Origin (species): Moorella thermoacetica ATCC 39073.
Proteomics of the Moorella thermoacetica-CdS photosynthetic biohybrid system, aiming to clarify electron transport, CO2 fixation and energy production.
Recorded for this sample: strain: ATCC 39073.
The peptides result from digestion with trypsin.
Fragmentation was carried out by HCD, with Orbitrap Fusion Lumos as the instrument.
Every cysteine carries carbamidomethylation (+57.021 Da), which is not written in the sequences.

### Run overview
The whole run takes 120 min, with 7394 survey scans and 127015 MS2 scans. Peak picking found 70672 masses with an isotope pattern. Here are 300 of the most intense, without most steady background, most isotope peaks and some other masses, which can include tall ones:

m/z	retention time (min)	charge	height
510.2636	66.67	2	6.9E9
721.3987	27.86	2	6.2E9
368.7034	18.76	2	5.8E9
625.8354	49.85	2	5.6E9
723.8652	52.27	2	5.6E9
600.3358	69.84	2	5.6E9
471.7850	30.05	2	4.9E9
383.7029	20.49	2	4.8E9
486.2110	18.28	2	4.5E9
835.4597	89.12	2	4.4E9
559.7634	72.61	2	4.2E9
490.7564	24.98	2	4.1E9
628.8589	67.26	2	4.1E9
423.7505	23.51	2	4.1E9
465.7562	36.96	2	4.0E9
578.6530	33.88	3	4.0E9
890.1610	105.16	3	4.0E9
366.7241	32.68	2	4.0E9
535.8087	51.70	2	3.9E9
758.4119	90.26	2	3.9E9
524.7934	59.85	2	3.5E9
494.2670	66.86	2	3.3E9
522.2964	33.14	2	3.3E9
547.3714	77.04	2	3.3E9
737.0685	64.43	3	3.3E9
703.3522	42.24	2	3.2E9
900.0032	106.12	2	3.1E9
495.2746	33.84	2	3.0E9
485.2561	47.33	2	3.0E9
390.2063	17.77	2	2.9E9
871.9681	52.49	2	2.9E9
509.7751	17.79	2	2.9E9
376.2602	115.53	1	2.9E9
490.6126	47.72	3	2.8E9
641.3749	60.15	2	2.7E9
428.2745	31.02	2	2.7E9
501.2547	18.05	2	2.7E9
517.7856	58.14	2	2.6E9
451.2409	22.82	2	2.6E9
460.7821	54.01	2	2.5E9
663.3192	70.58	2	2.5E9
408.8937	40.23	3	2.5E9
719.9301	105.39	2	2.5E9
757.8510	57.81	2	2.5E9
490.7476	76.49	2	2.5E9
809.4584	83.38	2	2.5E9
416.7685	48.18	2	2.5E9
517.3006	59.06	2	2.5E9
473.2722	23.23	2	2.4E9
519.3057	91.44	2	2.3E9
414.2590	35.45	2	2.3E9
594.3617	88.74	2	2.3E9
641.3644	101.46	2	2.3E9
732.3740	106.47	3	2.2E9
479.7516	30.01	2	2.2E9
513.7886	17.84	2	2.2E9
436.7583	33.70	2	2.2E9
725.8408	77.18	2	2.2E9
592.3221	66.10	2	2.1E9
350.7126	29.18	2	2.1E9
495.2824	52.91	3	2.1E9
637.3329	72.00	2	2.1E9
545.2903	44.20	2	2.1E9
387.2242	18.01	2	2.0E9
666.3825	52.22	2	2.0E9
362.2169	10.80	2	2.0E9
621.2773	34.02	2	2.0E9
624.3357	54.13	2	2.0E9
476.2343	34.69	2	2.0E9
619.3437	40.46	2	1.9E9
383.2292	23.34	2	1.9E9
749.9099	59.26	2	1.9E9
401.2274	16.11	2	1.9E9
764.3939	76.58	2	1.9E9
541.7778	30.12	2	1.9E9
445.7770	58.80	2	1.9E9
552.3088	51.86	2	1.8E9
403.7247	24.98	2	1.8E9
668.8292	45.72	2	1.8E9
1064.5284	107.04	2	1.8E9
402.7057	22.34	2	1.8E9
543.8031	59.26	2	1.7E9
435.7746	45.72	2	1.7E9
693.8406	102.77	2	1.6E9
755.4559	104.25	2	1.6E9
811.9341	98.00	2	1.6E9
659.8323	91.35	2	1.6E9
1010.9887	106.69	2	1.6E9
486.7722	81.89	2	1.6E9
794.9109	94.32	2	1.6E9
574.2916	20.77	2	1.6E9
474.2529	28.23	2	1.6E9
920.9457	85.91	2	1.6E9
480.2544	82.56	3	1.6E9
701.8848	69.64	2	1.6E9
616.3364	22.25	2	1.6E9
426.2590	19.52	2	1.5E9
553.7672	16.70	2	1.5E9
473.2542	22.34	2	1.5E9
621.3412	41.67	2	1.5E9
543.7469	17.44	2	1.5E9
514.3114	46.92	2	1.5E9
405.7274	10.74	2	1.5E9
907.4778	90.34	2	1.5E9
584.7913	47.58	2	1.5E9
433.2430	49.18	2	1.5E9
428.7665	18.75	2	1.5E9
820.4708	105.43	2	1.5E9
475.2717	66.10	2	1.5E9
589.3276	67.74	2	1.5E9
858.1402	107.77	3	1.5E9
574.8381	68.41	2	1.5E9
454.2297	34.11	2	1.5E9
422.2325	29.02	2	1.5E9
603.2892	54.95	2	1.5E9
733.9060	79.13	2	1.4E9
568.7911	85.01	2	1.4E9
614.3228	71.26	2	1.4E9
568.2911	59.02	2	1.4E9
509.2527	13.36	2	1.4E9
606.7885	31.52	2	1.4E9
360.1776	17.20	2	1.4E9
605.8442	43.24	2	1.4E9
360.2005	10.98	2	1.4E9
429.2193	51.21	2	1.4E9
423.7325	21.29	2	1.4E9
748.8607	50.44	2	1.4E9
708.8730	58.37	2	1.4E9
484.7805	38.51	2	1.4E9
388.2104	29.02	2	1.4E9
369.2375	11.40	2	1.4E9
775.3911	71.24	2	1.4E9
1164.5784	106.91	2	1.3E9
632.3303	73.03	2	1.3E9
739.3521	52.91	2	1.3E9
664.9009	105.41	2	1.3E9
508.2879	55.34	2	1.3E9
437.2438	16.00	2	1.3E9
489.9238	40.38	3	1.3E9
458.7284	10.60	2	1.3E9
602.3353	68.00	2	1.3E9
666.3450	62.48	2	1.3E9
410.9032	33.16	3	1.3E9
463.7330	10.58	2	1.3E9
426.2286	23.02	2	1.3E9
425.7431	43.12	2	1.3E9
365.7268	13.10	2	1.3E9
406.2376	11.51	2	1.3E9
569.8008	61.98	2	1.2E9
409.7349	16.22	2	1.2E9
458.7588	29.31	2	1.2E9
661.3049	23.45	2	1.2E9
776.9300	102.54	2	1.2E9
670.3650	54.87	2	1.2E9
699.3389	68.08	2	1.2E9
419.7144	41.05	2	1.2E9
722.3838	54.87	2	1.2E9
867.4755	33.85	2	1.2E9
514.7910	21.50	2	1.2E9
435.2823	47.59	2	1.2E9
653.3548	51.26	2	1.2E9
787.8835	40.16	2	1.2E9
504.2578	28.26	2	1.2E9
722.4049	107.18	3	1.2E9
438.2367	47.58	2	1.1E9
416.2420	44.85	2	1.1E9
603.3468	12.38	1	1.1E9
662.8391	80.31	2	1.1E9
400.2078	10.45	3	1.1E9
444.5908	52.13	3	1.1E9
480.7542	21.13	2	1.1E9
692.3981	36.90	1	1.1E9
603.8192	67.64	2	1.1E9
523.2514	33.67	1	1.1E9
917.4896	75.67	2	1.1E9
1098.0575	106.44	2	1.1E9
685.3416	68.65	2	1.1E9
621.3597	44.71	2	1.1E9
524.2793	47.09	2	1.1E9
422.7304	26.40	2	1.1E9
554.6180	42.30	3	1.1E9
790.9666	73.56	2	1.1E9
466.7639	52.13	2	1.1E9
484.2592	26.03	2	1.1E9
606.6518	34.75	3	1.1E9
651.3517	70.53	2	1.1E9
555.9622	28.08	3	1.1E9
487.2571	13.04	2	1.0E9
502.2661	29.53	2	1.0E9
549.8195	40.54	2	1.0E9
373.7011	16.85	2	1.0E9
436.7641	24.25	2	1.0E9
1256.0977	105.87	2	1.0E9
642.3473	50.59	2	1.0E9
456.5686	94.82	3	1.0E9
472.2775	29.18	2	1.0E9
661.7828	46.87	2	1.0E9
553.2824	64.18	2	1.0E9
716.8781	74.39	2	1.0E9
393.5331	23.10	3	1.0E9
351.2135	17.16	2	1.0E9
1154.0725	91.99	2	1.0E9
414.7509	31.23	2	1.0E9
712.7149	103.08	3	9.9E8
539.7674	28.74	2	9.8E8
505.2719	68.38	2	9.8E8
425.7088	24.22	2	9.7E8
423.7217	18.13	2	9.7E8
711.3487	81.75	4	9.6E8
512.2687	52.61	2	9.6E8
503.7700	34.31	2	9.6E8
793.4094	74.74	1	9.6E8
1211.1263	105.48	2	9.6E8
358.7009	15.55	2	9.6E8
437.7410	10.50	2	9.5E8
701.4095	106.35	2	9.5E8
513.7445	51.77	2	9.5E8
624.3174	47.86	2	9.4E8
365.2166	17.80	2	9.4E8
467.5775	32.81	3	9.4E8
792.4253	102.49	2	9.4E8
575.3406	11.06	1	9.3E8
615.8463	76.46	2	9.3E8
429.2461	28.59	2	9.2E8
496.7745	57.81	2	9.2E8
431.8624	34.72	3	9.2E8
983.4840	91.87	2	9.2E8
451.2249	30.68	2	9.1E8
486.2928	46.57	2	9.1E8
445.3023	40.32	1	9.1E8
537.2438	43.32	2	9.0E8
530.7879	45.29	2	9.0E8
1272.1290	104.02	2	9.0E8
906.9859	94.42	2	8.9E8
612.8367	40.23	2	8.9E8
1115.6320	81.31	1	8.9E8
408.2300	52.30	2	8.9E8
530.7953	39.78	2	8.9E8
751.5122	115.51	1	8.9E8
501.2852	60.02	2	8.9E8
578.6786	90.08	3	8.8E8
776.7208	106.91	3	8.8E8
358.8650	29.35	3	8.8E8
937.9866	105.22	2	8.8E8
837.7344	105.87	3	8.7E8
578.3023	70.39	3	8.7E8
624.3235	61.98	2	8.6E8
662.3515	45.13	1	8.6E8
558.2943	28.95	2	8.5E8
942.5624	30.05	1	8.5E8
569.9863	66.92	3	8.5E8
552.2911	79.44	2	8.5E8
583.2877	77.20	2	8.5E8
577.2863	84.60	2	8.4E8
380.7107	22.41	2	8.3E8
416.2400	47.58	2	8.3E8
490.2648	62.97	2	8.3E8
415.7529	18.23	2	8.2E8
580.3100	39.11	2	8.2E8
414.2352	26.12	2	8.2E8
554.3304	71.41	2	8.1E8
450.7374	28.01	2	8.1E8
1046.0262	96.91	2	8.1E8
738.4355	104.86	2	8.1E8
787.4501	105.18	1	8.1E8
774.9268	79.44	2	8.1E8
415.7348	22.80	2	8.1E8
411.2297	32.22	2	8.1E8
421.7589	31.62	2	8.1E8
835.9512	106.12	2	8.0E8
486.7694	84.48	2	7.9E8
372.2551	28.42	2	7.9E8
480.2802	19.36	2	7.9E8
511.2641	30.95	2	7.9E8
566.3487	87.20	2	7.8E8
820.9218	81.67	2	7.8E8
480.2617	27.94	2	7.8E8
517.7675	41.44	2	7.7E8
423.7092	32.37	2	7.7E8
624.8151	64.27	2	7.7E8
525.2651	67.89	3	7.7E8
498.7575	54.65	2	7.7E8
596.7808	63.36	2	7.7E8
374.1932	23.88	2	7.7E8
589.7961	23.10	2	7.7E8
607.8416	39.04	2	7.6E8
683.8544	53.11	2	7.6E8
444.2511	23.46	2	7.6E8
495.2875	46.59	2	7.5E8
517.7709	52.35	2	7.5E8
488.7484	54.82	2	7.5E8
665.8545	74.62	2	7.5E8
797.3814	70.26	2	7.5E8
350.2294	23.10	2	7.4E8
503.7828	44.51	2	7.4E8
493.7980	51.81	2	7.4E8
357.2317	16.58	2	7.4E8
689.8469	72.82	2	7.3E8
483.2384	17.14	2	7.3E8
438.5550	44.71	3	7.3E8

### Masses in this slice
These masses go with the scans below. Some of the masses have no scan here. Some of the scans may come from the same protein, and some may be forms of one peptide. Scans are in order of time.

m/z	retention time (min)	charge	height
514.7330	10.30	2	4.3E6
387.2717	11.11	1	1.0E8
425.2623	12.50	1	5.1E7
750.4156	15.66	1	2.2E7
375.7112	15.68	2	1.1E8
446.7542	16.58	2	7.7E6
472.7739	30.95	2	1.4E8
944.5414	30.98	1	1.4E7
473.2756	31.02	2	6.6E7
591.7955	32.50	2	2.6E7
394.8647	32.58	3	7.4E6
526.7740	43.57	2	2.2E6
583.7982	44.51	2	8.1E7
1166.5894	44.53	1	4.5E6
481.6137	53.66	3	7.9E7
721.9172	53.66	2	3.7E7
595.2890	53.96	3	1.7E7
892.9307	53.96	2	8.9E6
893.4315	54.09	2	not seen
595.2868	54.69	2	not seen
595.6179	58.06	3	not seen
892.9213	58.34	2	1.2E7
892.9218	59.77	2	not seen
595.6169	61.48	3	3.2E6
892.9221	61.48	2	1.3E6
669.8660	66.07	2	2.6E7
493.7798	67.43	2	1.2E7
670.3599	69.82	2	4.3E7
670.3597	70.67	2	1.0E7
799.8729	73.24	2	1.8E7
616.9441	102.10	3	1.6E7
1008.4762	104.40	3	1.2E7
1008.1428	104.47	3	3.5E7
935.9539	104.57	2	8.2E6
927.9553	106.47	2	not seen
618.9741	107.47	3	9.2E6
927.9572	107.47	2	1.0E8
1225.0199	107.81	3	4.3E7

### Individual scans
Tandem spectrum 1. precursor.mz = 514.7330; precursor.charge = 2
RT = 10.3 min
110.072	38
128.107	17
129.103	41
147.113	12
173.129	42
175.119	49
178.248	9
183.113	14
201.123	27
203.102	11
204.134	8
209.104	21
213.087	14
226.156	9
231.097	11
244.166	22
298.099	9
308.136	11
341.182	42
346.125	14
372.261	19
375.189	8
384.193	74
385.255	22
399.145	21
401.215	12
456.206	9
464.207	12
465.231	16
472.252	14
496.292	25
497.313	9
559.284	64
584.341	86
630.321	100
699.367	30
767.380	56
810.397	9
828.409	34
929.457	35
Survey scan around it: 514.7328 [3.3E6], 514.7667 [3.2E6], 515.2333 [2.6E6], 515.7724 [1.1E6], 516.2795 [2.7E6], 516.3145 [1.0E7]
Identified fragments:
- y1 +R, 175.119
- y3 +PE, 401.215
- y4 +A, 472.252
- y5 +S, 559.284
- y6 +A, 630.321
- y7 +H, 767.380
- y7++, 384.193
- y8++ +C, 464.207
- b3 +TCH, 399.145
- y7-H2O++, 375.189
- internal HA, 209.104
- internal CH, 298.099
- immonium H, 110.072
Interpretation: TCHASAPER - 99%
From: Peptidase dimerization (Moth_1646, Q2RHZ1)
Likely co-fragmented peptide: VTEDPDKPK, charge 2, m/z 514.77; its peaks: y1 147.113, b2 201.123, y2 244.166, y3 372.261, y5 584.341, y6 699.367, y7 828.409, y8 929.457

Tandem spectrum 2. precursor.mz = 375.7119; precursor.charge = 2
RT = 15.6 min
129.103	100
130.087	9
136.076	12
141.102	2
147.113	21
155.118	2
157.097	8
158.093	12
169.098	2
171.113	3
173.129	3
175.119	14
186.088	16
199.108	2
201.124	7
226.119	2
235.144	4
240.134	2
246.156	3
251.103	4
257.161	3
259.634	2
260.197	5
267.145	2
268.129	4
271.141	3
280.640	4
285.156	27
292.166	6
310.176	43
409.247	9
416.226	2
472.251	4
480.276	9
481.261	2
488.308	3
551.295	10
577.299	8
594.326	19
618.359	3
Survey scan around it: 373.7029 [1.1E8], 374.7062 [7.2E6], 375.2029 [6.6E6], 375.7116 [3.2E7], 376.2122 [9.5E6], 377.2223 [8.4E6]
Identified fragments:
- y1 +K, 147.113
- y2 +Y, 310.176
- y3 +V, 409.247
- y5 +NA, 594.326
- b2 +GV, 157.097
- b3 +N, 271.141
- y1-NH3, 130.087
- y2-H2O, 292.166
- y5-NH3, 577.299
- a2, 129.103
- internal NA-CO, 158.093
- internal AV, 171.113
- internal NA, 186.088
- internal VNA, 285.156
- immonium Y, 136.076
Interpretation: GVNAVYK - 99%
From: Peptidase dimerization (Moth_1646, Q2RHZ1)

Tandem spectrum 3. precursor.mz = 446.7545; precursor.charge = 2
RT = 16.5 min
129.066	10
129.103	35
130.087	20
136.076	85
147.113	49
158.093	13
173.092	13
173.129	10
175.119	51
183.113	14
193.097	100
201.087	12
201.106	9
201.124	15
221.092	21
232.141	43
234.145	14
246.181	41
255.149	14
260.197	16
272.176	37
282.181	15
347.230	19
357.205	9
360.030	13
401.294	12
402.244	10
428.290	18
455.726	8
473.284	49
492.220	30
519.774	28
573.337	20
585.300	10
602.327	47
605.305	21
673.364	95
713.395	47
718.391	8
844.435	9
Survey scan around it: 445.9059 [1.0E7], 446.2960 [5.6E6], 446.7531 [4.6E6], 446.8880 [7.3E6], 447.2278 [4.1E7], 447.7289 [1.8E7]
Identified fragments:
- y1 +R, 175.119
- y5, 573.337
- b4, 492.220
- b5 +I, 605.305
- b6 +I, 718.391
- y1-NH3, 158.093
- immonium Y, 136.076
Interpretation: YRGDIIR - 70%
From: Peptidase dimerization (Moth_1646, Q2RHZ1), if the peptide is right
Likely co-fragmented peptide: GYAEAQVR, charge 2, m/z 447.23; its peaks: b2 221.092, y3 402.244, y4 473.284, y5 602.327, y6 673.364

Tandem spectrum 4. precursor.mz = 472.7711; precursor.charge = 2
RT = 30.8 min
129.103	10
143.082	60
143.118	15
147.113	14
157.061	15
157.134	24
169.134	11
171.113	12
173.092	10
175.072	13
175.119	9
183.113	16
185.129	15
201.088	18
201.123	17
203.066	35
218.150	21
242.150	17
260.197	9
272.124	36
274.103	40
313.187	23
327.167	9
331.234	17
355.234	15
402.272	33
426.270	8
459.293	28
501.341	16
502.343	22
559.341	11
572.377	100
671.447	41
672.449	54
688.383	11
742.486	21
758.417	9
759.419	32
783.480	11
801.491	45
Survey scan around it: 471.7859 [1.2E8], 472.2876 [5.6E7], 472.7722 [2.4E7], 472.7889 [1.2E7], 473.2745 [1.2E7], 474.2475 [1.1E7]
Identified fragments:
- y1 +K, 147.113
- y2 +I, 260.197
- y4 +AQ, 459.293
- y5 +I, 572.377
- y6 +V, 671.447
- y7 +A, 742.486
- b2 +SD, 203.066
- b3 +A, 274.103
- y1-H2O, 129.103
- a2, 175.072
- internal IAQ, 313.187
- internal AVIA, 355.234
- internal IAQI, 426.270
Interpretation: SDAVIAQIK - 90%
From: Peptidase dimerization (Moth_1646, Q2RHZ1)
Likely co-fragmented peptide: AAEVAVALAK, charge 2, m/z 471.78; its peaks: b2 143.082, y2 218.150, b3 272.124, y3 331.234, y4 402.272, y5 501.341

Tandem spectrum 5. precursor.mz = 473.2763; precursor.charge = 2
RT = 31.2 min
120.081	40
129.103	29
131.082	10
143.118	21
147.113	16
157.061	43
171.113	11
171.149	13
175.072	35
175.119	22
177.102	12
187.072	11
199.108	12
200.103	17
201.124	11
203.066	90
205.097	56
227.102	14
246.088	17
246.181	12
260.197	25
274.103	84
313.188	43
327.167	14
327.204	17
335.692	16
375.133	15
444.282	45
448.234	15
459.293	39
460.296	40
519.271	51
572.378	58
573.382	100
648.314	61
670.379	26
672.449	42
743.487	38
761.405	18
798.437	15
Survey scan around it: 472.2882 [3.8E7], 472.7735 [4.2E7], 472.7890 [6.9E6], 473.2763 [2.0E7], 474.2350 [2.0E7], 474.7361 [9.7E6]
Identified fragments:
- y1 +K, 147.113
- y2 +I, 260.197
- y4 +AQ, 459.293
- y5 +I, 572.378
- b2 +SD, 203.066
- b3 +A, 274.103
- b8, 798.437
- y1-H2O, 129.103
- a2, 175.072
- internal IAQ, 313.188
- y5 13C, 573.382
Interpretation: SDAVIAQIK via the M+1 peak - 99%
From: Peptidase dimerization (Moth_1646, Q2RHZ1)

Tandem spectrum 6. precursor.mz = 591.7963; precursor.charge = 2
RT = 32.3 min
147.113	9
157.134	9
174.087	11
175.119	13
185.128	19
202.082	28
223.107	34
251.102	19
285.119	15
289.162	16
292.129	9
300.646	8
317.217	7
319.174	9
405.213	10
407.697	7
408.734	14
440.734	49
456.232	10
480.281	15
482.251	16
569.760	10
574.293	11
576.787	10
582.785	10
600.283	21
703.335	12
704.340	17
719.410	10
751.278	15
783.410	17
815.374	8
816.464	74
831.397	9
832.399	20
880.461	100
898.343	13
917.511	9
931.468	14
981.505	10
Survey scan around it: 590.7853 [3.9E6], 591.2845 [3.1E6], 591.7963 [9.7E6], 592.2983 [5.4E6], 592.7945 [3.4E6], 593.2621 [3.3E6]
Identified fragments:
- y1 +K, 147.113
- y3 +GL, 317.217
- y4 +Y, 480.281
- y7 +GM(ox)V, 783.410
- y8 +P, 880.461
- y8++, 440.734
- y9 +T, 981.505
- b2 +NS, 202.082
- y7-CH4SO, 719.410
- y8-CH4SO, 816.464
- y8-CH4SO++, 408.734
- y9-CH4SO, 917.511
- y9-H2O++, 482.251
- b3-H2O, 285.119
- a2, 174.087
- precursor-H2O++, 582.785
Interpretation: NSTPGM(ox)VYGLK - 99%
From: Peptidase dimerization (Moth_1646, Q2RHZ1)

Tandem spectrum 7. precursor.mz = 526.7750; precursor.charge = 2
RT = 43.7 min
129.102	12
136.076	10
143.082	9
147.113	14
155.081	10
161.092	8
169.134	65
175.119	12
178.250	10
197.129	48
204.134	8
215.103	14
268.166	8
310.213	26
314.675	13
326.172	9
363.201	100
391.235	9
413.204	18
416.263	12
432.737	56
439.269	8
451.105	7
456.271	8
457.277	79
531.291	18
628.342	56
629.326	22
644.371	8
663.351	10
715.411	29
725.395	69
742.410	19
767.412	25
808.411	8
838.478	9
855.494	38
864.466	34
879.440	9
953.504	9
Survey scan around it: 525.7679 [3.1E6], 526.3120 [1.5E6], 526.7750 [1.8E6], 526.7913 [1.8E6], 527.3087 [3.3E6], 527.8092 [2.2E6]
Identified fragments:
- y1 +K, 147.113
- y7, 767.412
- y8 +P, 864.466
- y8++, 432.737
- y1-H2O, 129.102
- a2, 161.092
- immonium Y, 136.076
Interpretation: STPGMVYGLK - 70%
From: Peptidase dimerization (Moth_1646, Q2RHZ1), if the peptide is right

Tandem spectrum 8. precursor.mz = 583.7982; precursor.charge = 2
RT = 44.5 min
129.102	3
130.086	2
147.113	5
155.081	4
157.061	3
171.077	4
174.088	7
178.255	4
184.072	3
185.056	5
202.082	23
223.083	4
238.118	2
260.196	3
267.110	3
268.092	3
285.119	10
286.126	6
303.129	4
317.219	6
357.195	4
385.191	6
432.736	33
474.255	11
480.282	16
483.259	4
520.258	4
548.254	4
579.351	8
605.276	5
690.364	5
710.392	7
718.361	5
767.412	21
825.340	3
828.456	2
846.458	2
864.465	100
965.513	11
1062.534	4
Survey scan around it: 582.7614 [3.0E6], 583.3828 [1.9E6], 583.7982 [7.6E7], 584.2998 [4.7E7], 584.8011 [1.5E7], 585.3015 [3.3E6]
Relative to scan 6, this peptide measures about 16.00 Da lighter. Shared peaks include scan 6's b2, y1, y3 and y4. Shifted by that mass, divided by the ion's charge: that scan's y7 to 767.412, y8 to 864.465, y8++ to 432.736, y9 to 965.513.
Identified fragments:
- y1 +K, 147.113
- y2 +L, 260.196
- y3 +G, 317.219
- y4 +Y, 480.282
- y5 +V, 579.351
- y6 +M, 710.392
- y7 +G, 767.412
- y8 +P, 864.465
- y8++, 432.736
- y9 +T, 965.513
- y9++, 483.259
- b2 +NS, 202.082
- b3 +T, 303.129
- y1-H2O, 129.102
- y1-NH3, 130.086
- y9-H2O++, 474.255
- b2-H2O, 184.072
- b2-NH3, 185.056
- b3-H2O, 285.119
- a2, 174.088
- internal PG, 155.081
- internal PGMV, 385.191
- internal PGMVY, 548.254
- internal PGMVYG, 605.276
Interpretation: NSTPGMVYGLK - 99%
From: Peptidase dimerization (Moth_1646, Q2RHZ1)

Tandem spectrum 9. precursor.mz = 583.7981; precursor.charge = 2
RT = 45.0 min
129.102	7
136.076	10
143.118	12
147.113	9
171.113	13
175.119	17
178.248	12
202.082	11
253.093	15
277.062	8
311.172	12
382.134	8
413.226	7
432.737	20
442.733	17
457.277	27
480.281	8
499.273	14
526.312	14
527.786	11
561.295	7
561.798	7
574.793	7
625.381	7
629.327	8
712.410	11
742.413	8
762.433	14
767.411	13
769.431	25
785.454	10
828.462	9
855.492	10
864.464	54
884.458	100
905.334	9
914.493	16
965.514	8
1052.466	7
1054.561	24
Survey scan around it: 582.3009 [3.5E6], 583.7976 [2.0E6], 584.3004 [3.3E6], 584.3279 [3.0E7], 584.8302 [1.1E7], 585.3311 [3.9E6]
Same precursor as scan 8 and at about the same time. Shared peaks include that scan's b2, y1, y4, y7, y8, y8++ and y9.
Identified fragments:
- y1 +K, 147.113
- y4 +YGL, 480.281
- y7 +GMV, 767.411
- y8 +P, 864.464
- y8++, 432.737
- y9 +T, 965.514
- b2 +NS, 202.082
- y1-H2O, 129.102
- precursor-H2O++, 574.793
- immonium Y, 136.076
Interpretation: NSTPGMVYGLK - 99%
From: Peptidase dimerization (Moth_1646, Q2RHZ1)

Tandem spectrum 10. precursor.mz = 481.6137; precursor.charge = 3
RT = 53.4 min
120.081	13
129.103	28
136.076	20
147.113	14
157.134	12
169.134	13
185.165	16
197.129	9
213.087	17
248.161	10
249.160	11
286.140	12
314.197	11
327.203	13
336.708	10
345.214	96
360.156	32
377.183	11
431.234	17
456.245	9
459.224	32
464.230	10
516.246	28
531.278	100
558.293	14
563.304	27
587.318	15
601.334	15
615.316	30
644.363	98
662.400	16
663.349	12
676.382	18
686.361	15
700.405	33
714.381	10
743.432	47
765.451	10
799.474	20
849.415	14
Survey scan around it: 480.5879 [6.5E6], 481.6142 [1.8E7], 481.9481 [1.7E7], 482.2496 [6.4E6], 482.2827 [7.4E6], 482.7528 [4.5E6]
Identified fragments:
- y1 +K, 147.113
- y2 +T, 248.161
- y3 +P, 345.214
- y5 +GE, 531.278
- y6 +I, 644.363
- y7 +V, 743.432
- b5, 601.334
- b6 +V, 700.405
- b7 +V, 799.474
- y1-H2O, 129.103
- y3-H2O, 327.203
- y4-H2O, 456.245
- internal PD, 213.087
- internal PDF, 360.156
- internal PDFV, 459.224
- internal PDFVV, 558.293
- immonium F, 120.081
Interpretation: IKPDFVVIGEPTK - 99%
From: Peptidase dimerization (Moth_1646, Q2RHZ1)

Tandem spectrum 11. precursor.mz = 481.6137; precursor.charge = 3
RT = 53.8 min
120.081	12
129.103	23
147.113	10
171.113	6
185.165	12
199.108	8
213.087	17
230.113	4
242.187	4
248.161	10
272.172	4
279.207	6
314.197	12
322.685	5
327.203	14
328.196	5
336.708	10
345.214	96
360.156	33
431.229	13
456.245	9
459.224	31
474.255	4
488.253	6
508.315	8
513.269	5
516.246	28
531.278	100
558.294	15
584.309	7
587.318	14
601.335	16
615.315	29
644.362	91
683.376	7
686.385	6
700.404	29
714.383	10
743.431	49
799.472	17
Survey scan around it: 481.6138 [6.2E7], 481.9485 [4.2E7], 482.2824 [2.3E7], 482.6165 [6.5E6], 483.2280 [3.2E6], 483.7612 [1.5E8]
The same precursor as scan 10 and at about the same time. The peaks in common include scan 10's b6, b7, y1, y2, y3, y5, y6 and y7.
Identified fragments:
- y1 +K, 147.113
- y2 +T, 248.161
- y3 +P, 345.214
- y4 +E, 474.255
- y5 +G, 531.278
- y6 +I, 644.362
- y6++, 322.685
- y7 +V, 743.431
- b2 +IK, 242.187
- b5 +PDF, 601.335
- b6 +V, 700.404
- b7 +V, 799.472
- y1-H2O, 129.103
- y3-H2O, 327.203
- y4-H2O, 456.245
- y5-H2O, 513.269
- b5-NH3, 584.309
- b6-NH3, 683.376
- internal IG, 171.113
- internal PT, 199.108
- internal PD, 213.087
- internal PDF, 360.156
- internal PDFV, 459.224
- internal KPDF, 488.253
- internal PDFVV, 558.294
- immonium F, 120.081
Interpretation: IKPDFVVIGEPTK - 99%
From: Peptidase dimerization (Moth_1646, Q2RHZ1)

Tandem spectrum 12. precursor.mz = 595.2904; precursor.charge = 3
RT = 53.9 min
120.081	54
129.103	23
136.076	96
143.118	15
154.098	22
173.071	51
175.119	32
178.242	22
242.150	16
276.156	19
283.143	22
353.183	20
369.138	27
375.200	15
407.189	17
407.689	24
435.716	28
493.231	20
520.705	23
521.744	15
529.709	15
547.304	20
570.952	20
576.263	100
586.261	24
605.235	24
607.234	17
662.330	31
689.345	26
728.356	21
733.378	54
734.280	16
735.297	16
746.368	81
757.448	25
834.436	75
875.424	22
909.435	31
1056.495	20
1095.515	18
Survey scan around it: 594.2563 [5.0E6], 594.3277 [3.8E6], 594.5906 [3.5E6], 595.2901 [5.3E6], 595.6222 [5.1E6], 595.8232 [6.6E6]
Identified fragments:
- y2 +EK, 276.156
- y6, 576.263
- y7 +L, 689.345
- y8 +G, 746.368
- y9 +Y, 909.435
- y10 +F, 1056.495
- b7, 728.356
- b8 +F, 875.424
- b10 +YG, 1095.515
- y1-H2O, 129.103
- internal LGA, 242.150
- immonium F, 120.081
- immonium Y, 136.076
Interpretation: GKEENGIFYGLGAGDEK - 90%
From: Peptidase dimerization (Moth_1646, Q2RHZ1)

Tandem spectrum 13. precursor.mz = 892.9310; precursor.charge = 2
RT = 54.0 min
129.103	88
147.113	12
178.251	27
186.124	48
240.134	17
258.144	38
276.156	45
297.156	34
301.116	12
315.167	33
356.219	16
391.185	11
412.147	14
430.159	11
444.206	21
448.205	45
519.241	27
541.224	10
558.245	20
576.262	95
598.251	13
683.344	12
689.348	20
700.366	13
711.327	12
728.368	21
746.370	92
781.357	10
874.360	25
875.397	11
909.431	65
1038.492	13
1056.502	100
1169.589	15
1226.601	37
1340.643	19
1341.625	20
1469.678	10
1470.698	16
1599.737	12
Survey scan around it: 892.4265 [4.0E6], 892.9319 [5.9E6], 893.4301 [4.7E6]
Identified fragments:
- y1 +K, 147.113
- y2 +E, 276.156
- y3 +D, 391.185
- y4 +G, 448.205
- y5 +A, 519.241
- y6 +G, 576.262
- y7 +L, 689.348
- y8 +G, 746.370
- y9 +Y, 909.431
- y10 +F, 1056.502
- y11 +I, 1169.589
- y12 +G, 1226.601
- y13 +N, 1340.643
- y14 +E, 1469.678
- b2 +GK, 186.124
- b3 +E, 315.167
- b4 +E, 444.206
- b9, 1038.492
- y1-H2O, 129.103
- y2-H2O, 258.144
- b3-H2O, 297.156
- b5-NH3, 541.224
- b6-NH3, 598.251
- b7-NH3, 711.327
- internal ENG, 301.116
- internal EENG, 430.159
Interpretation: GKEENGIFYGLGAGDEK via the M+1 peak - 99%
From: Peptidase dimerization (Moth_1646, Q2RHZ1)

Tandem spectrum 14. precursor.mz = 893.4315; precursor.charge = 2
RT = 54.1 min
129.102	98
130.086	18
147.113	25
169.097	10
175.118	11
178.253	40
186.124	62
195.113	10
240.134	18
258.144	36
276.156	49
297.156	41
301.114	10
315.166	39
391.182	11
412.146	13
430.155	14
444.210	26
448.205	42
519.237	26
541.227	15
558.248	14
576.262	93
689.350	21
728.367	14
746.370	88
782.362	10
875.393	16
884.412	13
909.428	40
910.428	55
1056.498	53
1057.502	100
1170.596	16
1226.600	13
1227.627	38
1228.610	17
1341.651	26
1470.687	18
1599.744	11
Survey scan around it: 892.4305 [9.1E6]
Identified fragments:
- y1 +K, 147.113
- y2 +E, 276.156
- y3 +D, 391.182
- y4 +G, 448.205
- y5 +A, 519.237
- y6 +G, 576.262
- y7 +L, 689.350
- y8 +G, 746.370
- y9 +Y, 909.428
- y10 +F, 1056.498
- y12 +GI, 1226.600
- b2 +GK, 186.124
- b3 +E, 315.166
- b4 +E, 444.210
- b5 +N, 558.248
- b7 +GI, 728.367
- y1-H2O, 129.102
- y1-NH3, 130.086
- y2-H2O, 258.144
- b2-NH3, 169.097
- b3-H2O, 297.156
- b5-NH3, 541.227
- internal ENG, 301.114
- internal EENG, 430.155
- y9 13C, 910.428
- y10 13C, 1057.502
Interpretation: GKEENGIFYGLGAGDEK via the M+2 peak - 95%
From: Peptidase dimerization (Moth_1646, Q2RHZ1)

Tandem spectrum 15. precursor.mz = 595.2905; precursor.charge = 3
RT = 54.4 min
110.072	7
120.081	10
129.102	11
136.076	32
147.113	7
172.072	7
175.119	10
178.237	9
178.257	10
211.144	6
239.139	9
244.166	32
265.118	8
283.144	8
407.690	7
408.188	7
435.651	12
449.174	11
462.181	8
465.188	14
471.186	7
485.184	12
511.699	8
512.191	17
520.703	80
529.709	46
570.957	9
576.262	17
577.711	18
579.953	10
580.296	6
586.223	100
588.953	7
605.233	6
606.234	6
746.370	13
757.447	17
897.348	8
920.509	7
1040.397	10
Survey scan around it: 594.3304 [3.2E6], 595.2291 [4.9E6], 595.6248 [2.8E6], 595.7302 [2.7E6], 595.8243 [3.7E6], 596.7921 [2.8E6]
Identified fragments:
- y1 +K, 147.113
- y6, 576.262
- y8 +GL, 746.370
- y1-H2O, 129.102
- immonium F, 120.081
- immonium Y, 136.076
Interpretation: GKEENGIFYGLGAGDEK - 60%
From: Peptidase dimerization (Moth_1646, Q2RHZ1), if the peptide is right

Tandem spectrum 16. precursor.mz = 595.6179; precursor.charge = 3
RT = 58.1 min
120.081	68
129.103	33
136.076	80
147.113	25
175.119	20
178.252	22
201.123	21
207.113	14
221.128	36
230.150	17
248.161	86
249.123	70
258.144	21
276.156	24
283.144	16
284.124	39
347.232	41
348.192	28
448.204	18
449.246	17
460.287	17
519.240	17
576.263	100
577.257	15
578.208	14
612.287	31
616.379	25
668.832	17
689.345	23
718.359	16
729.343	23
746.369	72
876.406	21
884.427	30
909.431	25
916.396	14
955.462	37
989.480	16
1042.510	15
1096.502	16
Compared with scan 12, the neutral mass is about 0.98 Da heavier. Recurring here: that scan's y2, y6, y7, y8 and y9. Moved by the same mass: that scan's b7 to 729.343, b8 to 876.406, b10 to 1096.502.
Identified fragments:
- y1 +K, 147.113
- y2 +E, 276.156
- y4 +GD, 448.204
- y5 +A, 519.240
- y6 +G, 576.263
- y7 +L, 689.345
- y8 +G, 746.369
- y9 +Y, 909.431
- b7, 729.343
- b8 +F, 876.406
- b10 +YG, 1096.502
- y1-H2O, 129.103
- y2-H2O, 258.144
- immonium F, 120.081
- immonium Y, 136.076
Interpretation: GKEEN(deam)GIFYGLGAGDEK - 90%
From: Peptidase dimerization (Moth_1646, Q2RHZ1)

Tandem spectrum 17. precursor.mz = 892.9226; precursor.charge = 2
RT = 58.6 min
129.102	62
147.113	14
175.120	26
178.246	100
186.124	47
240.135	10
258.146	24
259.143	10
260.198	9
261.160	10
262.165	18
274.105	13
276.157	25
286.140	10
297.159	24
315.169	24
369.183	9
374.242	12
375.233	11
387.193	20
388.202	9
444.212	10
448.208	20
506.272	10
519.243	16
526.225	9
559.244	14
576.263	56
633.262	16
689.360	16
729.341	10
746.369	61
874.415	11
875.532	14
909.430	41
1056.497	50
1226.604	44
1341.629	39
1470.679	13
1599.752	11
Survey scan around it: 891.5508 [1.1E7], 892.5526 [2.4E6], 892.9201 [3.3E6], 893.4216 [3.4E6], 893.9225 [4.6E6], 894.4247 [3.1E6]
The same neutral mass as scan 16, at another charge and at about the same time. The peaks in common include scan 16's y1, y2, y4, y5, y6, y7, y8 and y9.
Identified fragments:
- y1 +K, 147.113
- y2 +E, 276.157
- y4 +GD, 448.208
- y5 +A, 519.243
- y6 +G, 576.263
- y7 +L, 689.360
- y8 +G, 746.369
- y9 +Y, 909.430
- y10 +F, 1056.497
- y12 +GI, 1226.604
- y13 +N(deam), 1341.629
- y14 +E, 1470.679
- b2 +GK, 186.124
- b3 +E, 315.169
- b4 +E, 444.212
- b5 +N(deam), 559.244
- b7 +GI, 729.341
- y1-H2O, 129.102
- y2-H2O, 258.146
- b3-H2O, 297.159
- internal IF, 261.160
- internal N(deam)GI, 286.140
Interpretation: GKEEN(deam)GIFYGLGAGDEK - 99%
From: Peptidase dimerization (Moth_1646, Q2RHZ1)

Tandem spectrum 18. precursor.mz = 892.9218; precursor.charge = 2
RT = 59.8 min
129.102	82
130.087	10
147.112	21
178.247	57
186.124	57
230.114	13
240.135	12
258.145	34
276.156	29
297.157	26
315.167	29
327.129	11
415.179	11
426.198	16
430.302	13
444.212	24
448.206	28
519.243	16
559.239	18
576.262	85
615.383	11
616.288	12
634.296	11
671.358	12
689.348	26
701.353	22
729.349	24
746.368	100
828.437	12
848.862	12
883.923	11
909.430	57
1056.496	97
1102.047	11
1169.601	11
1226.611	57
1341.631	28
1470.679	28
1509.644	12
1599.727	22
Same precursor as scan 17. Recurring here: scan 17's y6, y7, y8, y9, y10, y12, y13 and y14.
Identified fragments:
- y1 +K, 147.112
- y2 +E, 276.156
- y4 +GD, 448.206
- y5 +A, 519.243
- y6 +G, 576.262
- y7 +L, 689.348
- y8 +G, 746.368
- y9 +Y, 909.430
- y10 +F, 1056.496
- y11 +I, 1169.601
- y12 +G, 1226.611
- y13 +N(deam), 1341.631
- y14 +E, 1470.679
- y15 +E, 1599.727
- b2 +GK, 186.124
- b3 +E, 315.167
- b4 +E, 444.212
- b5 +N(deam), 559.239
- b7 +GI, 729.349
- y1-H2O, 129.102
- y1-NH3, 130.087
- y2-H2O, 258.145
- b3-H2O, 297.157
- b4-H2O, 426.198
- a7, 701.353
- precursor-H2O++, 883.923
Interpretation: GKEEN(deam)GIFYGLGAGDEK - 99%
From: Peptidase dimerization (Moth_1646, Q2RHZ1)

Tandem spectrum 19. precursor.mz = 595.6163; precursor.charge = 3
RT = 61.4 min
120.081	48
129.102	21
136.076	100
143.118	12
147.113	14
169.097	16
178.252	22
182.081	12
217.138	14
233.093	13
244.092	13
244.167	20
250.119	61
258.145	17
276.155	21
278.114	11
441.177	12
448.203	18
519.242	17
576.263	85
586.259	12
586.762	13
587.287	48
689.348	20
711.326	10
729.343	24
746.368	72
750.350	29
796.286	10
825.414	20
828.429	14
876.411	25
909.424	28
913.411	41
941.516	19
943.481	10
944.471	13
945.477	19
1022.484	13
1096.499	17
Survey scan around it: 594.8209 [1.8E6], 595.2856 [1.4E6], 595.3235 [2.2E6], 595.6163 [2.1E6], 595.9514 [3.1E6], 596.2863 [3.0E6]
Same neutral mass as scan 18, at another charge, but 2 min later. Shared peaks include that scan's y1, y2, y4, y5, y6, y7, y8 and y9.
Identified fragments:
- y1 +K, 147.113
- y2 +E, 276.155
- y4 +GD, 448.203
- y5 +A, 519.242
- y6 +G, 576.263
- y7 +L, 689.348
- y8 +G, 746.368
- y9 +Y, 909.424
- b7, 729.343
- b8 +F, 876.411
- b10 +YG, 1096.499
- y1-H2O, 129.102
- y2-H2O, 258.145
- b2-NH3, 169.097
- b7-H2O, 711.326
- internal AGD, 244.092
- immonium F, 120.081
- immonium Y, 136.076
Interpretation: GKEEN(deam)GIFYGLGAGDEK - 90%
From: Peptidase dimerization (Moth_1646, Q2RHZ1)

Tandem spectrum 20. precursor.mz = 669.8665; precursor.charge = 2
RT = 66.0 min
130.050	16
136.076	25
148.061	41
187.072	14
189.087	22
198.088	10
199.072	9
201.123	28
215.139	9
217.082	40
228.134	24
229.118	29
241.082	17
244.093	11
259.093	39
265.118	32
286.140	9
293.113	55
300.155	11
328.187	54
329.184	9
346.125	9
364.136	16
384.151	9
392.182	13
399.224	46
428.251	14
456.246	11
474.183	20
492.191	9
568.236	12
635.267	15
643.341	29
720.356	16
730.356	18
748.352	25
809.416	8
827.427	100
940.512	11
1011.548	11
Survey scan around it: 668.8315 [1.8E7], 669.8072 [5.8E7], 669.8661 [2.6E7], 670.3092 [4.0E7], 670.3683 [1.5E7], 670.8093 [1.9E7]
Identified fragments:
- y6, 643.341
- y8 +PS, 827.427
- y9 +I, 940.512
- y10 +A, 1011.548
- b2 +DI, 229.118
- b3 +V, 328.187
- b4 +A, 399.224
- y8-H2O, 809.416
- a2, 201.123
- internal GDI, 286.140
- internal PNGD, 384.151
- internal PSPNGD, 568.236
Interpretation: DIVAIPSPNGDIK - 90%
From: Peptidase dimerization (Moth_1646, Q2RHZ1)
Likely co-fragmented peptide: YEVGEGIVQSEE, charge 2, m/z 669.81; its peaks: y1 148.061, b2 293.113, y3 364.136, b3 392.182, y4 492.191, b6 635.267, b7 748.352

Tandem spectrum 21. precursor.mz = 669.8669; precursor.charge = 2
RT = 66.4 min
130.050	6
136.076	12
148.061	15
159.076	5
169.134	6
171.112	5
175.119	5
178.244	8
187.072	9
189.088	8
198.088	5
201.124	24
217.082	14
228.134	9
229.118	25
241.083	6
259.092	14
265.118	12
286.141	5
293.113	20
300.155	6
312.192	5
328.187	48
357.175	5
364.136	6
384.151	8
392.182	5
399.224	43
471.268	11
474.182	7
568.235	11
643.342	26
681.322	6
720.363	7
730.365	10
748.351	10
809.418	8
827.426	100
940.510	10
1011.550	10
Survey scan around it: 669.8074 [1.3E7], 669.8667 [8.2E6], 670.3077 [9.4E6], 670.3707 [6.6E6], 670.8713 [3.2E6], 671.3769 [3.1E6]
Same precursor as scan 20 and at about the same time. The peaks in common include scan 20's b2, b3, b4, y6, y8, y9 and y10.
Identified fragments:
- y6, 643.342
- y8 +PS, 827.426
- y9 +I, 940.510
- y10 +A, 1011.550
- b2 +DI, 229.118
- b3 +V, 328.187
- b4 +A, 399.224
- y7-NH3++, 357.175
- y8-H2O, 809.418
- a2, 201.124
- internal VA, 171.112
- internal GDI, 286.141
- internal PNGD, 384.151
- internal PSPNGD, 568.235
Interpretation: DIVAIPSPNGDIK - 99%
From: Peptidase dimerization (Moth_1646, Q2RHZ1)

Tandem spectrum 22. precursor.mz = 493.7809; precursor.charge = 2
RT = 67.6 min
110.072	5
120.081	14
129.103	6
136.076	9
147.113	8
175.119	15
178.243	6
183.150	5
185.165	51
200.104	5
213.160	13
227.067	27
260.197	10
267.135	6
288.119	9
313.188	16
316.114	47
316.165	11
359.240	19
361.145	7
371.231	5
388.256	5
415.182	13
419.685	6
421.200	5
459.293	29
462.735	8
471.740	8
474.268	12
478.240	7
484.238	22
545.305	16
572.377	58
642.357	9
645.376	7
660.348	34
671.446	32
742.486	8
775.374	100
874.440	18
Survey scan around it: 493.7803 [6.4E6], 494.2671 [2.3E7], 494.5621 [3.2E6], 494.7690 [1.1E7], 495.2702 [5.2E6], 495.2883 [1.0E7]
Relative to scan 4, the neutral mass is about 42.02 Da heavier. Recurring here: that scan's y1, y2, y4, y5, y6 and y7. Moved by the same mass: scan 4's b3 to 316.114.
Identified fragments:
- y1 +K, 147.113
- y2 +I, 260.197
- y3 +Q, 388.256
- y4 +A, 459.293
- y5 +I, 572.377
- y6 +V, 671.446
- y7 +A, 742.486
- b3 +(ac)-SDA, 316.114
- b4 +V, 415.182
- y1-H2O, 129.103
- y3-NH3, 371.231
- b2-H2O, 227.067
- a3, 288.119
- internal IAQ, 313.188
Interpretation: (ac)-SDAVIAQIK - 99%
From: Peptidase dimerization (Moth_1646, Q2RHZ1)
Likely co-fragmented peptide: LVDWDAIR, charge 2, m/z 494.27; its peaks: y1 175.119, b2 213.160, y3 359.240, y4 474.268, y5 660.348, y6 775.374, y7 874.440

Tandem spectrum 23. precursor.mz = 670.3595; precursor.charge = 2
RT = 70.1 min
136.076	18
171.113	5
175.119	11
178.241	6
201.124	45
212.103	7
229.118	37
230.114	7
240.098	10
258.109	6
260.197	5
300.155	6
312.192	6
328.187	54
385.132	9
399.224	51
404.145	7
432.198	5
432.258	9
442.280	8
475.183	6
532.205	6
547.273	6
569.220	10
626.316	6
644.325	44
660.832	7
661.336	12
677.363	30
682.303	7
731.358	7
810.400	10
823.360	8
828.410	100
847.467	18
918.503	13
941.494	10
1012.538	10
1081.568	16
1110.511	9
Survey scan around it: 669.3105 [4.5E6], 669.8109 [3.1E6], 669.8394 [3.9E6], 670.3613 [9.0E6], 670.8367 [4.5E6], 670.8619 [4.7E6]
Relative to scan 21, this peptide measures about 0.99 Da heavier. The peaks in common include scan 21's b2, b3 and b4. Shifted by that mass: that scan's y6 to 644.325, y8 to 828.410, y9 to 941.494, y10 to 1012.538.
Identified fragments:
- y2 +IK, 260.197
- y5 +N(deam)GD, 547.273
- y6 +P, 644.325
- y7 +S, 731.358
- y8 +P, 828.410
- y9 +I, 941.494
- y10 +A, 1012.538
- b2 +DI, 229.118
- b3 +V, 328.187
- b4 +A, 399.224
- y6-H2O, 626.316
- y8-H2O, 810.400
- a2, 201.124
- internal VA, 171.113
- internal PSPN(deam)GD, 569.220
Interpretation: DIVAIPSPN(deam)GDIK - 90%
From: Peptidase dimerization (Moth_1646, Q2RHZ1)

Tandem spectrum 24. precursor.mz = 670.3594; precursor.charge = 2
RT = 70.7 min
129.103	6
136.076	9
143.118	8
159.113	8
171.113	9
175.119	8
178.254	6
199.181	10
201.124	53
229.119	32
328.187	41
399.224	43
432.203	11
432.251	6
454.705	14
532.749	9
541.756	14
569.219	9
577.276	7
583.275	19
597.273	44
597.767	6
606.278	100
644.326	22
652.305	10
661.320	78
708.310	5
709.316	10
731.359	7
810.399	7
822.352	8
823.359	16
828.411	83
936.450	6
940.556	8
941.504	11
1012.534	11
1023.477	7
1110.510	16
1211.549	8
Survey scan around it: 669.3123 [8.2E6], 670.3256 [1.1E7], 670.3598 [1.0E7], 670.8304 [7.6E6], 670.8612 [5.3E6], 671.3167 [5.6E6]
Same precursor as scan 23. Shared peaks include scan 23's b2, b3, b4, y6, y7, y8, y9 and y10.
Identified fragments:
- y4, 432.251
- y6 +PN(deam), 644.326
- y7 +S, 731.359
- y8 +P, 828.411
- y9 +I, 941.504
- y10 +A, 1012.534
- b2 +DI, 229.119
- b3 +V, 328.187
- b4 +A, 399.224
- y1-H2O, 129.103
- y8-H2O, 810.399
- a2, 201.124
- internal VA-CO, 143.118
- internal VA, 171.113
- internal PSPN(deam)GD, 569.219
Interpretation: DIVAIPSPN(deam)GDIK - 95%
From: Peptidase dimerization (Moth_1646, Q2RHZ1)

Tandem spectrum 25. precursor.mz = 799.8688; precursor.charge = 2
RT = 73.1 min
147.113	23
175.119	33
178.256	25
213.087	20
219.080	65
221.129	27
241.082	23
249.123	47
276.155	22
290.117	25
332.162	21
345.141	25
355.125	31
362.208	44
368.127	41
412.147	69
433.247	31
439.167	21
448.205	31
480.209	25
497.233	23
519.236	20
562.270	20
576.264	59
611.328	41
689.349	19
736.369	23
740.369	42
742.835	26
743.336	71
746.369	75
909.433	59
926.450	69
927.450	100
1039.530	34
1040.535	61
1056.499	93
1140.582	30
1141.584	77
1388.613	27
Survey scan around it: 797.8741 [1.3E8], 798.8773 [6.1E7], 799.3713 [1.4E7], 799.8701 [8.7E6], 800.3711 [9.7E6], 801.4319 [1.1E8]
Compared with scan 12, the neutral mass is about 185.13 Da lighter. The peaks in common include that scan's y2, y6, y7, y8, y9 and y10.
Identified fragments:
- y1 +K, 147.113
- y2 +E, 276.155
- y4 +GD, 448.205
- y5 +A, 519.236
- y6 +G, 576.264
- y7 +L, 689.349
- y8 +G, 746.369
- y9 +Y, 909.433
- y10 +F, 1056.499
- b2-H2O, 241.082
- b3-H2O, 355.125
- b4-H2O, 412.147
- a3, 345.141
Interpretation: EENGIFYGLGAGDEK - 99%
From: Peptidase dimerization (Moth_1646, Q2RHZ1)

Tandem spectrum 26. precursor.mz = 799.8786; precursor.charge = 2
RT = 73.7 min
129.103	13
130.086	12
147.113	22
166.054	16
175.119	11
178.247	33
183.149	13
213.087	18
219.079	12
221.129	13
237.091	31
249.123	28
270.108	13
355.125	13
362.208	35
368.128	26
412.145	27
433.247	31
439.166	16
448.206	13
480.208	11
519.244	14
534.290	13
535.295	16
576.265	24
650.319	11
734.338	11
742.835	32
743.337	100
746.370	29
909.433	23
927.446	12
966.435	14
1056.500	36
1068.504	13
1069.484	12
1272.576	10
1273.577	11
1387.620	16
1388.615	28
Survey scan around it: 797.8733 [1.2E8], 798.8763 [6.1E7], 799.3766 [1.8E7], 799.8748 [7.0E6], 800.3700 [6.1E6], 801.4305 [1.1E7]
Same precursor as scan 25. The peaks in common include that scan's y1, y4, y5, y6, y8, y9 and y10.
Identified fragments:
- y1 +K, 147.113
- y4 +GDE, 448.206
- y5 +A, 519.244
- y6 +G, 576.265
- y8 +GL, 746.370
- y9 +Y, 909.433
- y10 +F, 1056.500
- y1-H2O, 129.103
- y1-NH3, 130.086
- b3-H2O, 355.125
- b4-H2O, 412.145
Interpretation: EENGIFYGLGAGDEK - 90%
From: Peptidase dimerization (Moth_1646, Q2RHZ1)

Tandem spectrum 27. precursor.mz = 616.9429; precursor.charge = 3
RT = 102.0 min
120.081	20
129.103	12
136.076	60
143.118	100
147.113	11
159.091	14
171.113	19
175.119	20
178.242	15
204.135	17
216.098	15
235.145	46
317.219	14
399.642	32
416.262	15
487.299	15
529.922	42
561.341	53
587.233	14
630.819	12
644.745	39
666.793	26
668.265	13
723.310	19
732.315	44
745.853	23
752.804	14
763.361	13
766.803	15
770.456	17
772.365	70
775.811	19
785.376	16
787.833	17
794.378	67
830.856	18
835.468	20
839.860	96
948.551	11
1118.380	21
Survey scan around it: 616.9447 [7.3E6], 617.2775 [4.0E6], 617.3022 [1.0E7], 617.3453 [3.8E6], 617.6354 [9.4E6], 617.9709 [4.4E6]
Identified fragments:
- y1 +K, 147.113
- y2 +G, 204.135
- y3 +L, 317.219
- y5 +PF, 561.341
- y12++, 666.793
- y13++ +M, 732.315
- y15++ +SQ, 839.860
- b2 +GI, 171.113
- y1-H2O, 129.103
- y13-H2O++, 723.310
- y14-NH3++, 787.833
- y15-H2O++, 830.856
- a2, 143.118
- internal SQ, 216.098
- immonium F, 120.081
Interpretation: GISQMGADFVEDPFLGK with a calcium ion in place of two protons (+37.947 Da) (unlocalised) - 40%
From: Peptidase dimerization (Moth_1646, Q2RHZ1), if the peptide is right

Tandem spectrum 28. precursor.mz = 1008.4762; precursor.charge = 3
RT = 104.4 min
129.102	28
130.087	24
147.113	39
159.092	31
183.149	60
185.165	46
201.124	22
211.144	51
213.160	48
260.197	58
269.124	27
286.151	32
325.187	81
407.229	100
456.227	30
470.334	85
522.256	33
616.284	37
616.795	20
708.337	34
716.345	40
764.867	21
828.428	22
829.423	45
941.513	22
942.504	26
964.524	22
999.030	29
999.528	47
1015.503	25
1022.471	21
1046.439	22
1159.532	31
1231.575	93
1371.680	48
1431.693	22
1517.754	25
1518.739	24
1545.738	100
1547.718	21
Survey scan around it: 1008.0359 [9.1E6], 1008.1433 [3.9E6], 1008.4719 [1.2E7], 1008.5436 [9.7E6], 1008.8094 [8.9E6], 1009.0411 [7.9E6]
Identified fragments:
- y1 +K, 147.113
- y3 +PY, 407.229
- y4 +D, 522.256
- y5 +W, 708.337
- y7 +WQ, 1022.471
- b2 +VL, 213.160
- b7, 828.428
- b8 +I, 941.513
- b12, 1371.680
- y1-H2O, 129.102
- y1-NH3, 130.087
- a2, 185.165
- immonium W, 159.092
Interpretation: VLLYDSHIDTVDIADSDQWQWDPYK via the M+1 peak - 90%
From: Peptidase dimerization (Moth_1646, Q2RHZ1)

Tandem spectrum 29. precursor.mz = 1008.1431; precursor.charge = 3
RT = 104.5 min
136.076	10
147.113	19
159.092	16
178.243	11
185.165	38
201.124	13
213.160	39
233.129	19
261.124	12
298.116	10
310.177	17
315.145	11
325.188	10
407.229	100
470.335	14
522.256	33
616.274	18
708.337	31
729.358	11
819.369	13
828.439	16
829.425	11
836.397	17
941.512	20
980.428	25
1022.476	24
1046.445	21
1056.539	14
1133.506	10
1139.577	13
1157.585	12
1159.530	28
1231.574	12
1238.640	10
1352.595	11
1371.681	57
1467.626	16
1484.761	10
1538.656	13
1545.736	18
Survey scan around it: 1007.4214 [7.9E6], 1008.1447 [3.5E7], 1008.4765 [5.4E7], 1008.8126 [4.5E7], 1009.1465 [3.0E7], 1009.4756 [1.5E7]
Identified fragments:
- y1 +K, 147.113
- y2 +Y, 310.177
- y3 +P, 407.229
- y4 +D, 522.256
- y5 +W, 708.337
- y6 +Q, 836.397
- y7 +W, 1022.476
- y10 +SDQ, 1352.595
- y11 +D, 1467.626
- y12 +A, 1538.656
- b2 +VL, 213.160
- b8, 941.512
- b9 +D, 1056.539
- b10 +T, 1157.585
- b12 +VD, 1371.681
- b13 +I, 1484.761
- y6-NH3, 819.369
- y8-NH3, 1133.506
- b10-H2O, 1139.577
- b11-H2O, 1238.640
- a2, 185.165
- internal TV, 201.124
- internal PY-CO, 233.129
- internal PY, 261.124
- internal QW, 315.145
- immonium Y, 136.076
- immonium W, 159.092
Interpretation: VLLYDSHIDTVDIADSDQWQWDPYK - 99%
From: Peptidase dimerization (Moth_1646, Q2RHZ1)

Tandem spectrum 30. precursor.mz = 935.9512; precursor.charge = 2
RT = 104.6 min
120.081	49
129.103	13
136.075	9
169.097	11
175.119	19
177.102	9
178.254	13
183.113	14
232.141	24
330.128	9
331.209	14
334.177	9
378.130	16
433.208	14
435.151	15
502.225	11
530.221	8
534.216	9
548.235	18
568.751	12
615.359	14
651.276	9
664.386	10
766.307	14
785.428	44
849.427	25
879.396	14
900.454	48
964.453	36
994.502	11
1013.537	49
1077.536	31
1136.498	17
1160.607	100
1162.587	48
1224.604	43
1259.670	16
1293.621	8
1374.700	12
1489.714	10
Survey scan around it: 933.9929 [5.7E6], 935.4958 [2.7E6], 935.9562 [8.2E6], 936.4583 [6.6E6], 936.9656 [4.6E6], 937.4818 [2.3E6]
Identified fragments:
- y1 +R, 175.119
- y2 +G, 232.141
- y3 +V, 331.209
- y6 +GNI, 615.359
- y8 +SM(ox), 849.427
- y9 +D, 964.453
- y10 +L, 1077.536
- y11 +F, 1224.604
- b4, 433.208
- b5 +D, 548.235
- y8-CH4SO, 785.428
- y9-CH4SO, 900.454
- y10-CH4SO, 1013.537
- y11-CH4SO, 1160.607
- y12-CH4SO, 1259.670
- y13-CH4SO, 1374.700
- b5-H2O, 530.221
- internal DDV, 330.128
- internal FDD, 378.130
- internal GFDD, 435.151
- immonium F, 120.081
Interpretation: LGFDDVFLDSM(ox)GNIVGR - 99%
From: Peptidase dimerization (Moth_1646, Q2RHZ1)
Likely co-fragmented peptide: HADNNVDIQEFMVMPAGASDFASALR, charge 3, m/z 936.11; its peaks: b8 879.396, y10 994.502, b10 1136.498, y12 1162.587, y13 1293.621

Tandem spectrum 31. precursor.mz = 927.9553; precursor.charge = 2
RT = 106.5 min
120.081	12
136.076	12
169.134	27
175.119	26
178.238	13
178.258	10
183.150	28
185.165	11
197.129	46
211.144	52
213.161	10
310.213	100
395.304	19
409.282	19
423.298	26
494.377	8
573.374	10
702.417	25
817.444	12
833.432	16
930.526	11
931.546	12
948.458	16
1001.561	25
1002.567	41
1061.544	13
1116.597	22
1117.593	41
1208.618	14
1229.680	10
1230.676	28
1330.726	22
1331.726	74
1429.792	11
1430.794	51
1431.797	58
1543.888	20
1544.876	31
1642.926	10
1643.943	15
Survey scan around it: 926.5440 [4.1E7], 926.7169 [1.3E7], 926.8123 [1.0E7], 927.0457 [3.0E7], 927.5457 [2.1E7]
Against scan 30, the neutral mass is about 15.99 Da lighter. The peaks in common include that scan's y1. Moved by the same mass: scan 30's y8 to 833.432, y9 to 948.458, y10 to 1061.544, y11 to 1208.618.
Identified fragments:
- y1 +R, 175.119
- y8, 833.432
- y9 +D, 948.458
- y10 +L, 1061.544
- y11 +F, 1208.618
- immonium F, 120.081
Interpretation: LGFDDVFLDSMGNIVGR - 90%
From: Peptidase dimerization (Moth_1646, Q2RHZ1)
Likely co-fragmented peptide: LPVIVTLDALDETALIR, charge 2, m/z 926.54; its peaks: b2 211.144, b3 310.213, b4 423.298, y5 573.374, y6 702.417, y7 817.444, y8 930.526, y9 1001.561, y10 1116.597, y11 1229.680, y12 1330.726, y13 1429.792

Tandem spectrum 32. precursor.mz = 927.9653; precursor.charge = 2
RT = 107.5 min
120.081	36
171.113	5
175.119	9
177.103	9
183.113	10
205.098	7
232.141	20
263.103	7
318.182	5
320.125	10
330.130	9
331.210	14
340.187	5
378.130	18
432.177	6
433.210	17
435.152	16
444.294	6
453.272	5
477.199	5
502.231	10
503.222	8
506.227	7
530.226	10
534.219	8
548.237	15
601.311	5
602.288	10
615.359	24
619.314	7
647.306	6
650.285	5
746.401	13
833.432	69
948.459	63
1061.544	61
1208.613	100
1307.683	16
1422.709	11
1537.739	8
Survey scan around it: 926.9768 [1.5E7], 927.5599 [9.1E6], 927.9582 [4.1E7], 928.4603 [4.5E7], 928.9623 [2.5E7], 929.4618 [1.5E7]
The same precursor as scan 31. The peaks in common include that scan's y1, y8, y9, y10 and y11.
Identified fragments:
- y1 +R, 175.119
- y2 +G, 232.141
- y3 +V, 331.210
- y4 +I, 444.294
- y6 +GN, 615.359
- y7 +M, 746.401
- y8 +S, 833.432
- y9 +D, 948.459
- y10 +L, 1061.544
- y11 +F, 1208.613
- y12 +V, 1307.683
- y13 +D, 1422.709
- y14 +D, 1537.739
- b2 +LG, 171.113
- b3 +F, 318.182
- b4 +D, 433.210
- b5 +D, 548.237
- b6 +V, 647.306
- b5-H2O, 530.226
- a6, 619.314
- internal GF-CO, 177.103
- internal GF, 205.098
- internal FD, 263.103
- internal GFD, 320.125
- internal DDV, 330.130
- internal FDD, 378.130
- internal GFDD, 435.152
- internal FDDV, 477.199
- immonium F, 120.081
Interpretation: LGFDDVFLDSMGNIVGR - 90%
From: Peptidase dimerization (Moth_1646, Q2RHZ1)

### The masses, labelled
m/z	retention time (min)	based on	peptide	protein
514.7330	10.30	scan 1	TCHASAPER	Peptidase dimerization (Q2RHZ1)
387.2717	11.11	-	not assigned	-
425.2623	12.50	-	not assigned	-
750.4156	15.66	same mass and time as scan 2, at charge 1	GVNAVYK	Peptidase dimerization (Q2RHZ1)
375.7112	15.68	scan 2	GVNAVYK	Peptidase dimerization (Q2RHZ1)
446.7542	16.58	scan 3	YRGDIIR (uncertain)	Peptidase dimerization (Q2RHZ1), if the peptide is right
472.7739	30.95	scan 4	SDAVIAQIK	Peptidase dimerization (Q2RHZ1)
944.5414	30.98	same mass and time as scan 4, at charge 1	SDAVIAQIK	Peptidase dimerization (Q2RHZ1)
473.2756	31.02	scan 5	SDAVIAQIK via the M+1 peak	Peptidase dimerization (Q2RHZ1)
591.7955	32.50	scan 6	NSTPGM(ox)VYGLK	Peptidase dimerization (Q2RHZ1)
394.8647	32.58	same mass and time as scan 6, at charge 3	NSTPGM(ox)VYGLK	Peptidase dimerization (Q2RHZ1)
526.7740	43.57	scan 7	STPGMVYGLK (uncertain)	Peptidase dimerization (Q2RHZ1), if the peptide is right
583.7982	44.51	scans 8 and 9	NSTPGMVYGLK	Peptidase dimerization (Q2RHZ1)
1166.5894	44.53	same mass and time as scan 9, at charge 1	NSTPGMVYGLK	Peptidase dimerization (Q2RHZ1)
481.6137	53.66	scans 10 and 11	IKPDFVVIGEPTK	Peptidase dimerization (Q2RHZ1)
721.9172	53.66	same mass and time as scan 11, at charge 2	IKPDFVVIGEPTK	Peptidase dimerization (Q2RHZ1)
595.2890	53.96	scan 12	GKEENGIFYGLGAGDEK	Peptidase dimerization (Q2RHZ1)
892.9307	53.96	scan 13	GKEENGIFYGLGAGDEK via the M+1 peak	Peptidase dimerization (Q2RHZ1)
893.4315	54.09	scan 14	GKEENGIFYGLGAGDEK via the M+2 peak	Peptidase dimerization (Q2RHZ1)
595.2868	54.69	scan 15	GKEENGIFYGLGAGDEK (uncertain)	Peptidase dimerization (Q2RHZ1), if the peptide is right
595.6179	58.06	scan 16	GKEEN(deam)GIFYGLGAGDEK	Peptidase dimerization (Q2RHZ1)
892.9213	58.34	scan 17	GKEEN(deam)GIFYGLGAGDEK	Peptidase dimerization (Q2RHZ1)
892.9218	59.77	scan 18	GKEEN(deam)GIFYGLGAGDEK	Peptidase dimerization (Q2RHZ1)
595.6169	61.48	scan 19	GKEEN(deam)GIFYGLGAGDEK	Peptidase dimerization (Q2RHZ1)
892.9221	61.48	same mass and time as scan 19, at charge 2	GKEEN(deam)GIFYGLGAGDEK	Peptidase dimerization (Q2RHZ1)
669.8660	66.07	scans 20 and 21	DIVAIPSPNGDIK	Peptidase dimerization (Q2RHZ1)
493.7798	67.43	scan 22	(ac)-SDAVIAQIK	Peptidase dimerization (Q2RHZ1)
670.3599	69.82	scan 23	DIVAIPSPN(deam)GDIK	Peptidase dimerization (Q2RHZ1)
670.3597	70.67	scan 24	DIVAIPSPN(deam)GDIK	Peptidase dimerization (Q2RHZ1)
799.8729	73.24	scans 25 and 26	EENGIFYGLGAGDEK	Peptidase dimerization (Q2RHZ1)
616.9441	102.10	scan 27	GISQMGADFVEDPFLGK + a calcium ion in place of two protons (+37.947 Da) (site open) (only a guess)	Peptidase dimerization (Q2RHZ1), if the peptide is right
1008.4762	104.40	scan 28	VLLYDSHIDTVDIADSDQWQWDPYK via the M+1 peak	Peptidase dimerization (Q2RHZ1)
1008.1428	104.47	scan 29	VLLYDSHIDTVDIADSDQWQWDPYK	Peptidase dimerization (Q2RHZ1)
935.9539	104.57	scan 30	LGFDDVFLDSM(ox)GNIVGR	Peptidase dimerization (Q2RHZ1)
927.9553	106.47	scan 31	LGFDDVFLDSMGNIVGR	Peptidase dimerization (Q2RHZ1)
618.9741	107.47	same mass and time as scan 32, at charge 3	LGFDDVFLDSMGNIVGR	Peptidase dimerization (Q2RHZ1)
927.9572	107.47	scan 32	LGFDDVFLDSMGNIVGR	Peptidase dimerization (Q2RHZ1)
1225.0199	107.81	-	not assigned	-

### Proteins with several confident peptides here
- Scans 1, 2, 4, 5, 6, 8, 9, 10, 11, 12, 13, 14, 16, 17, 18, 19, 20, 21, 22, 23, 24, 25, 26, 28, 29, 30, 31 and 32: 10 peptides of Peptidase dimerization (Moth_1646, Q2RHZ1). These scans cover residues 2-10, 26-38, 51-67, 74-126, 163-175 and 196-211 of its 401 residues. Scans 3, 7, 15 and 27 may belong here too.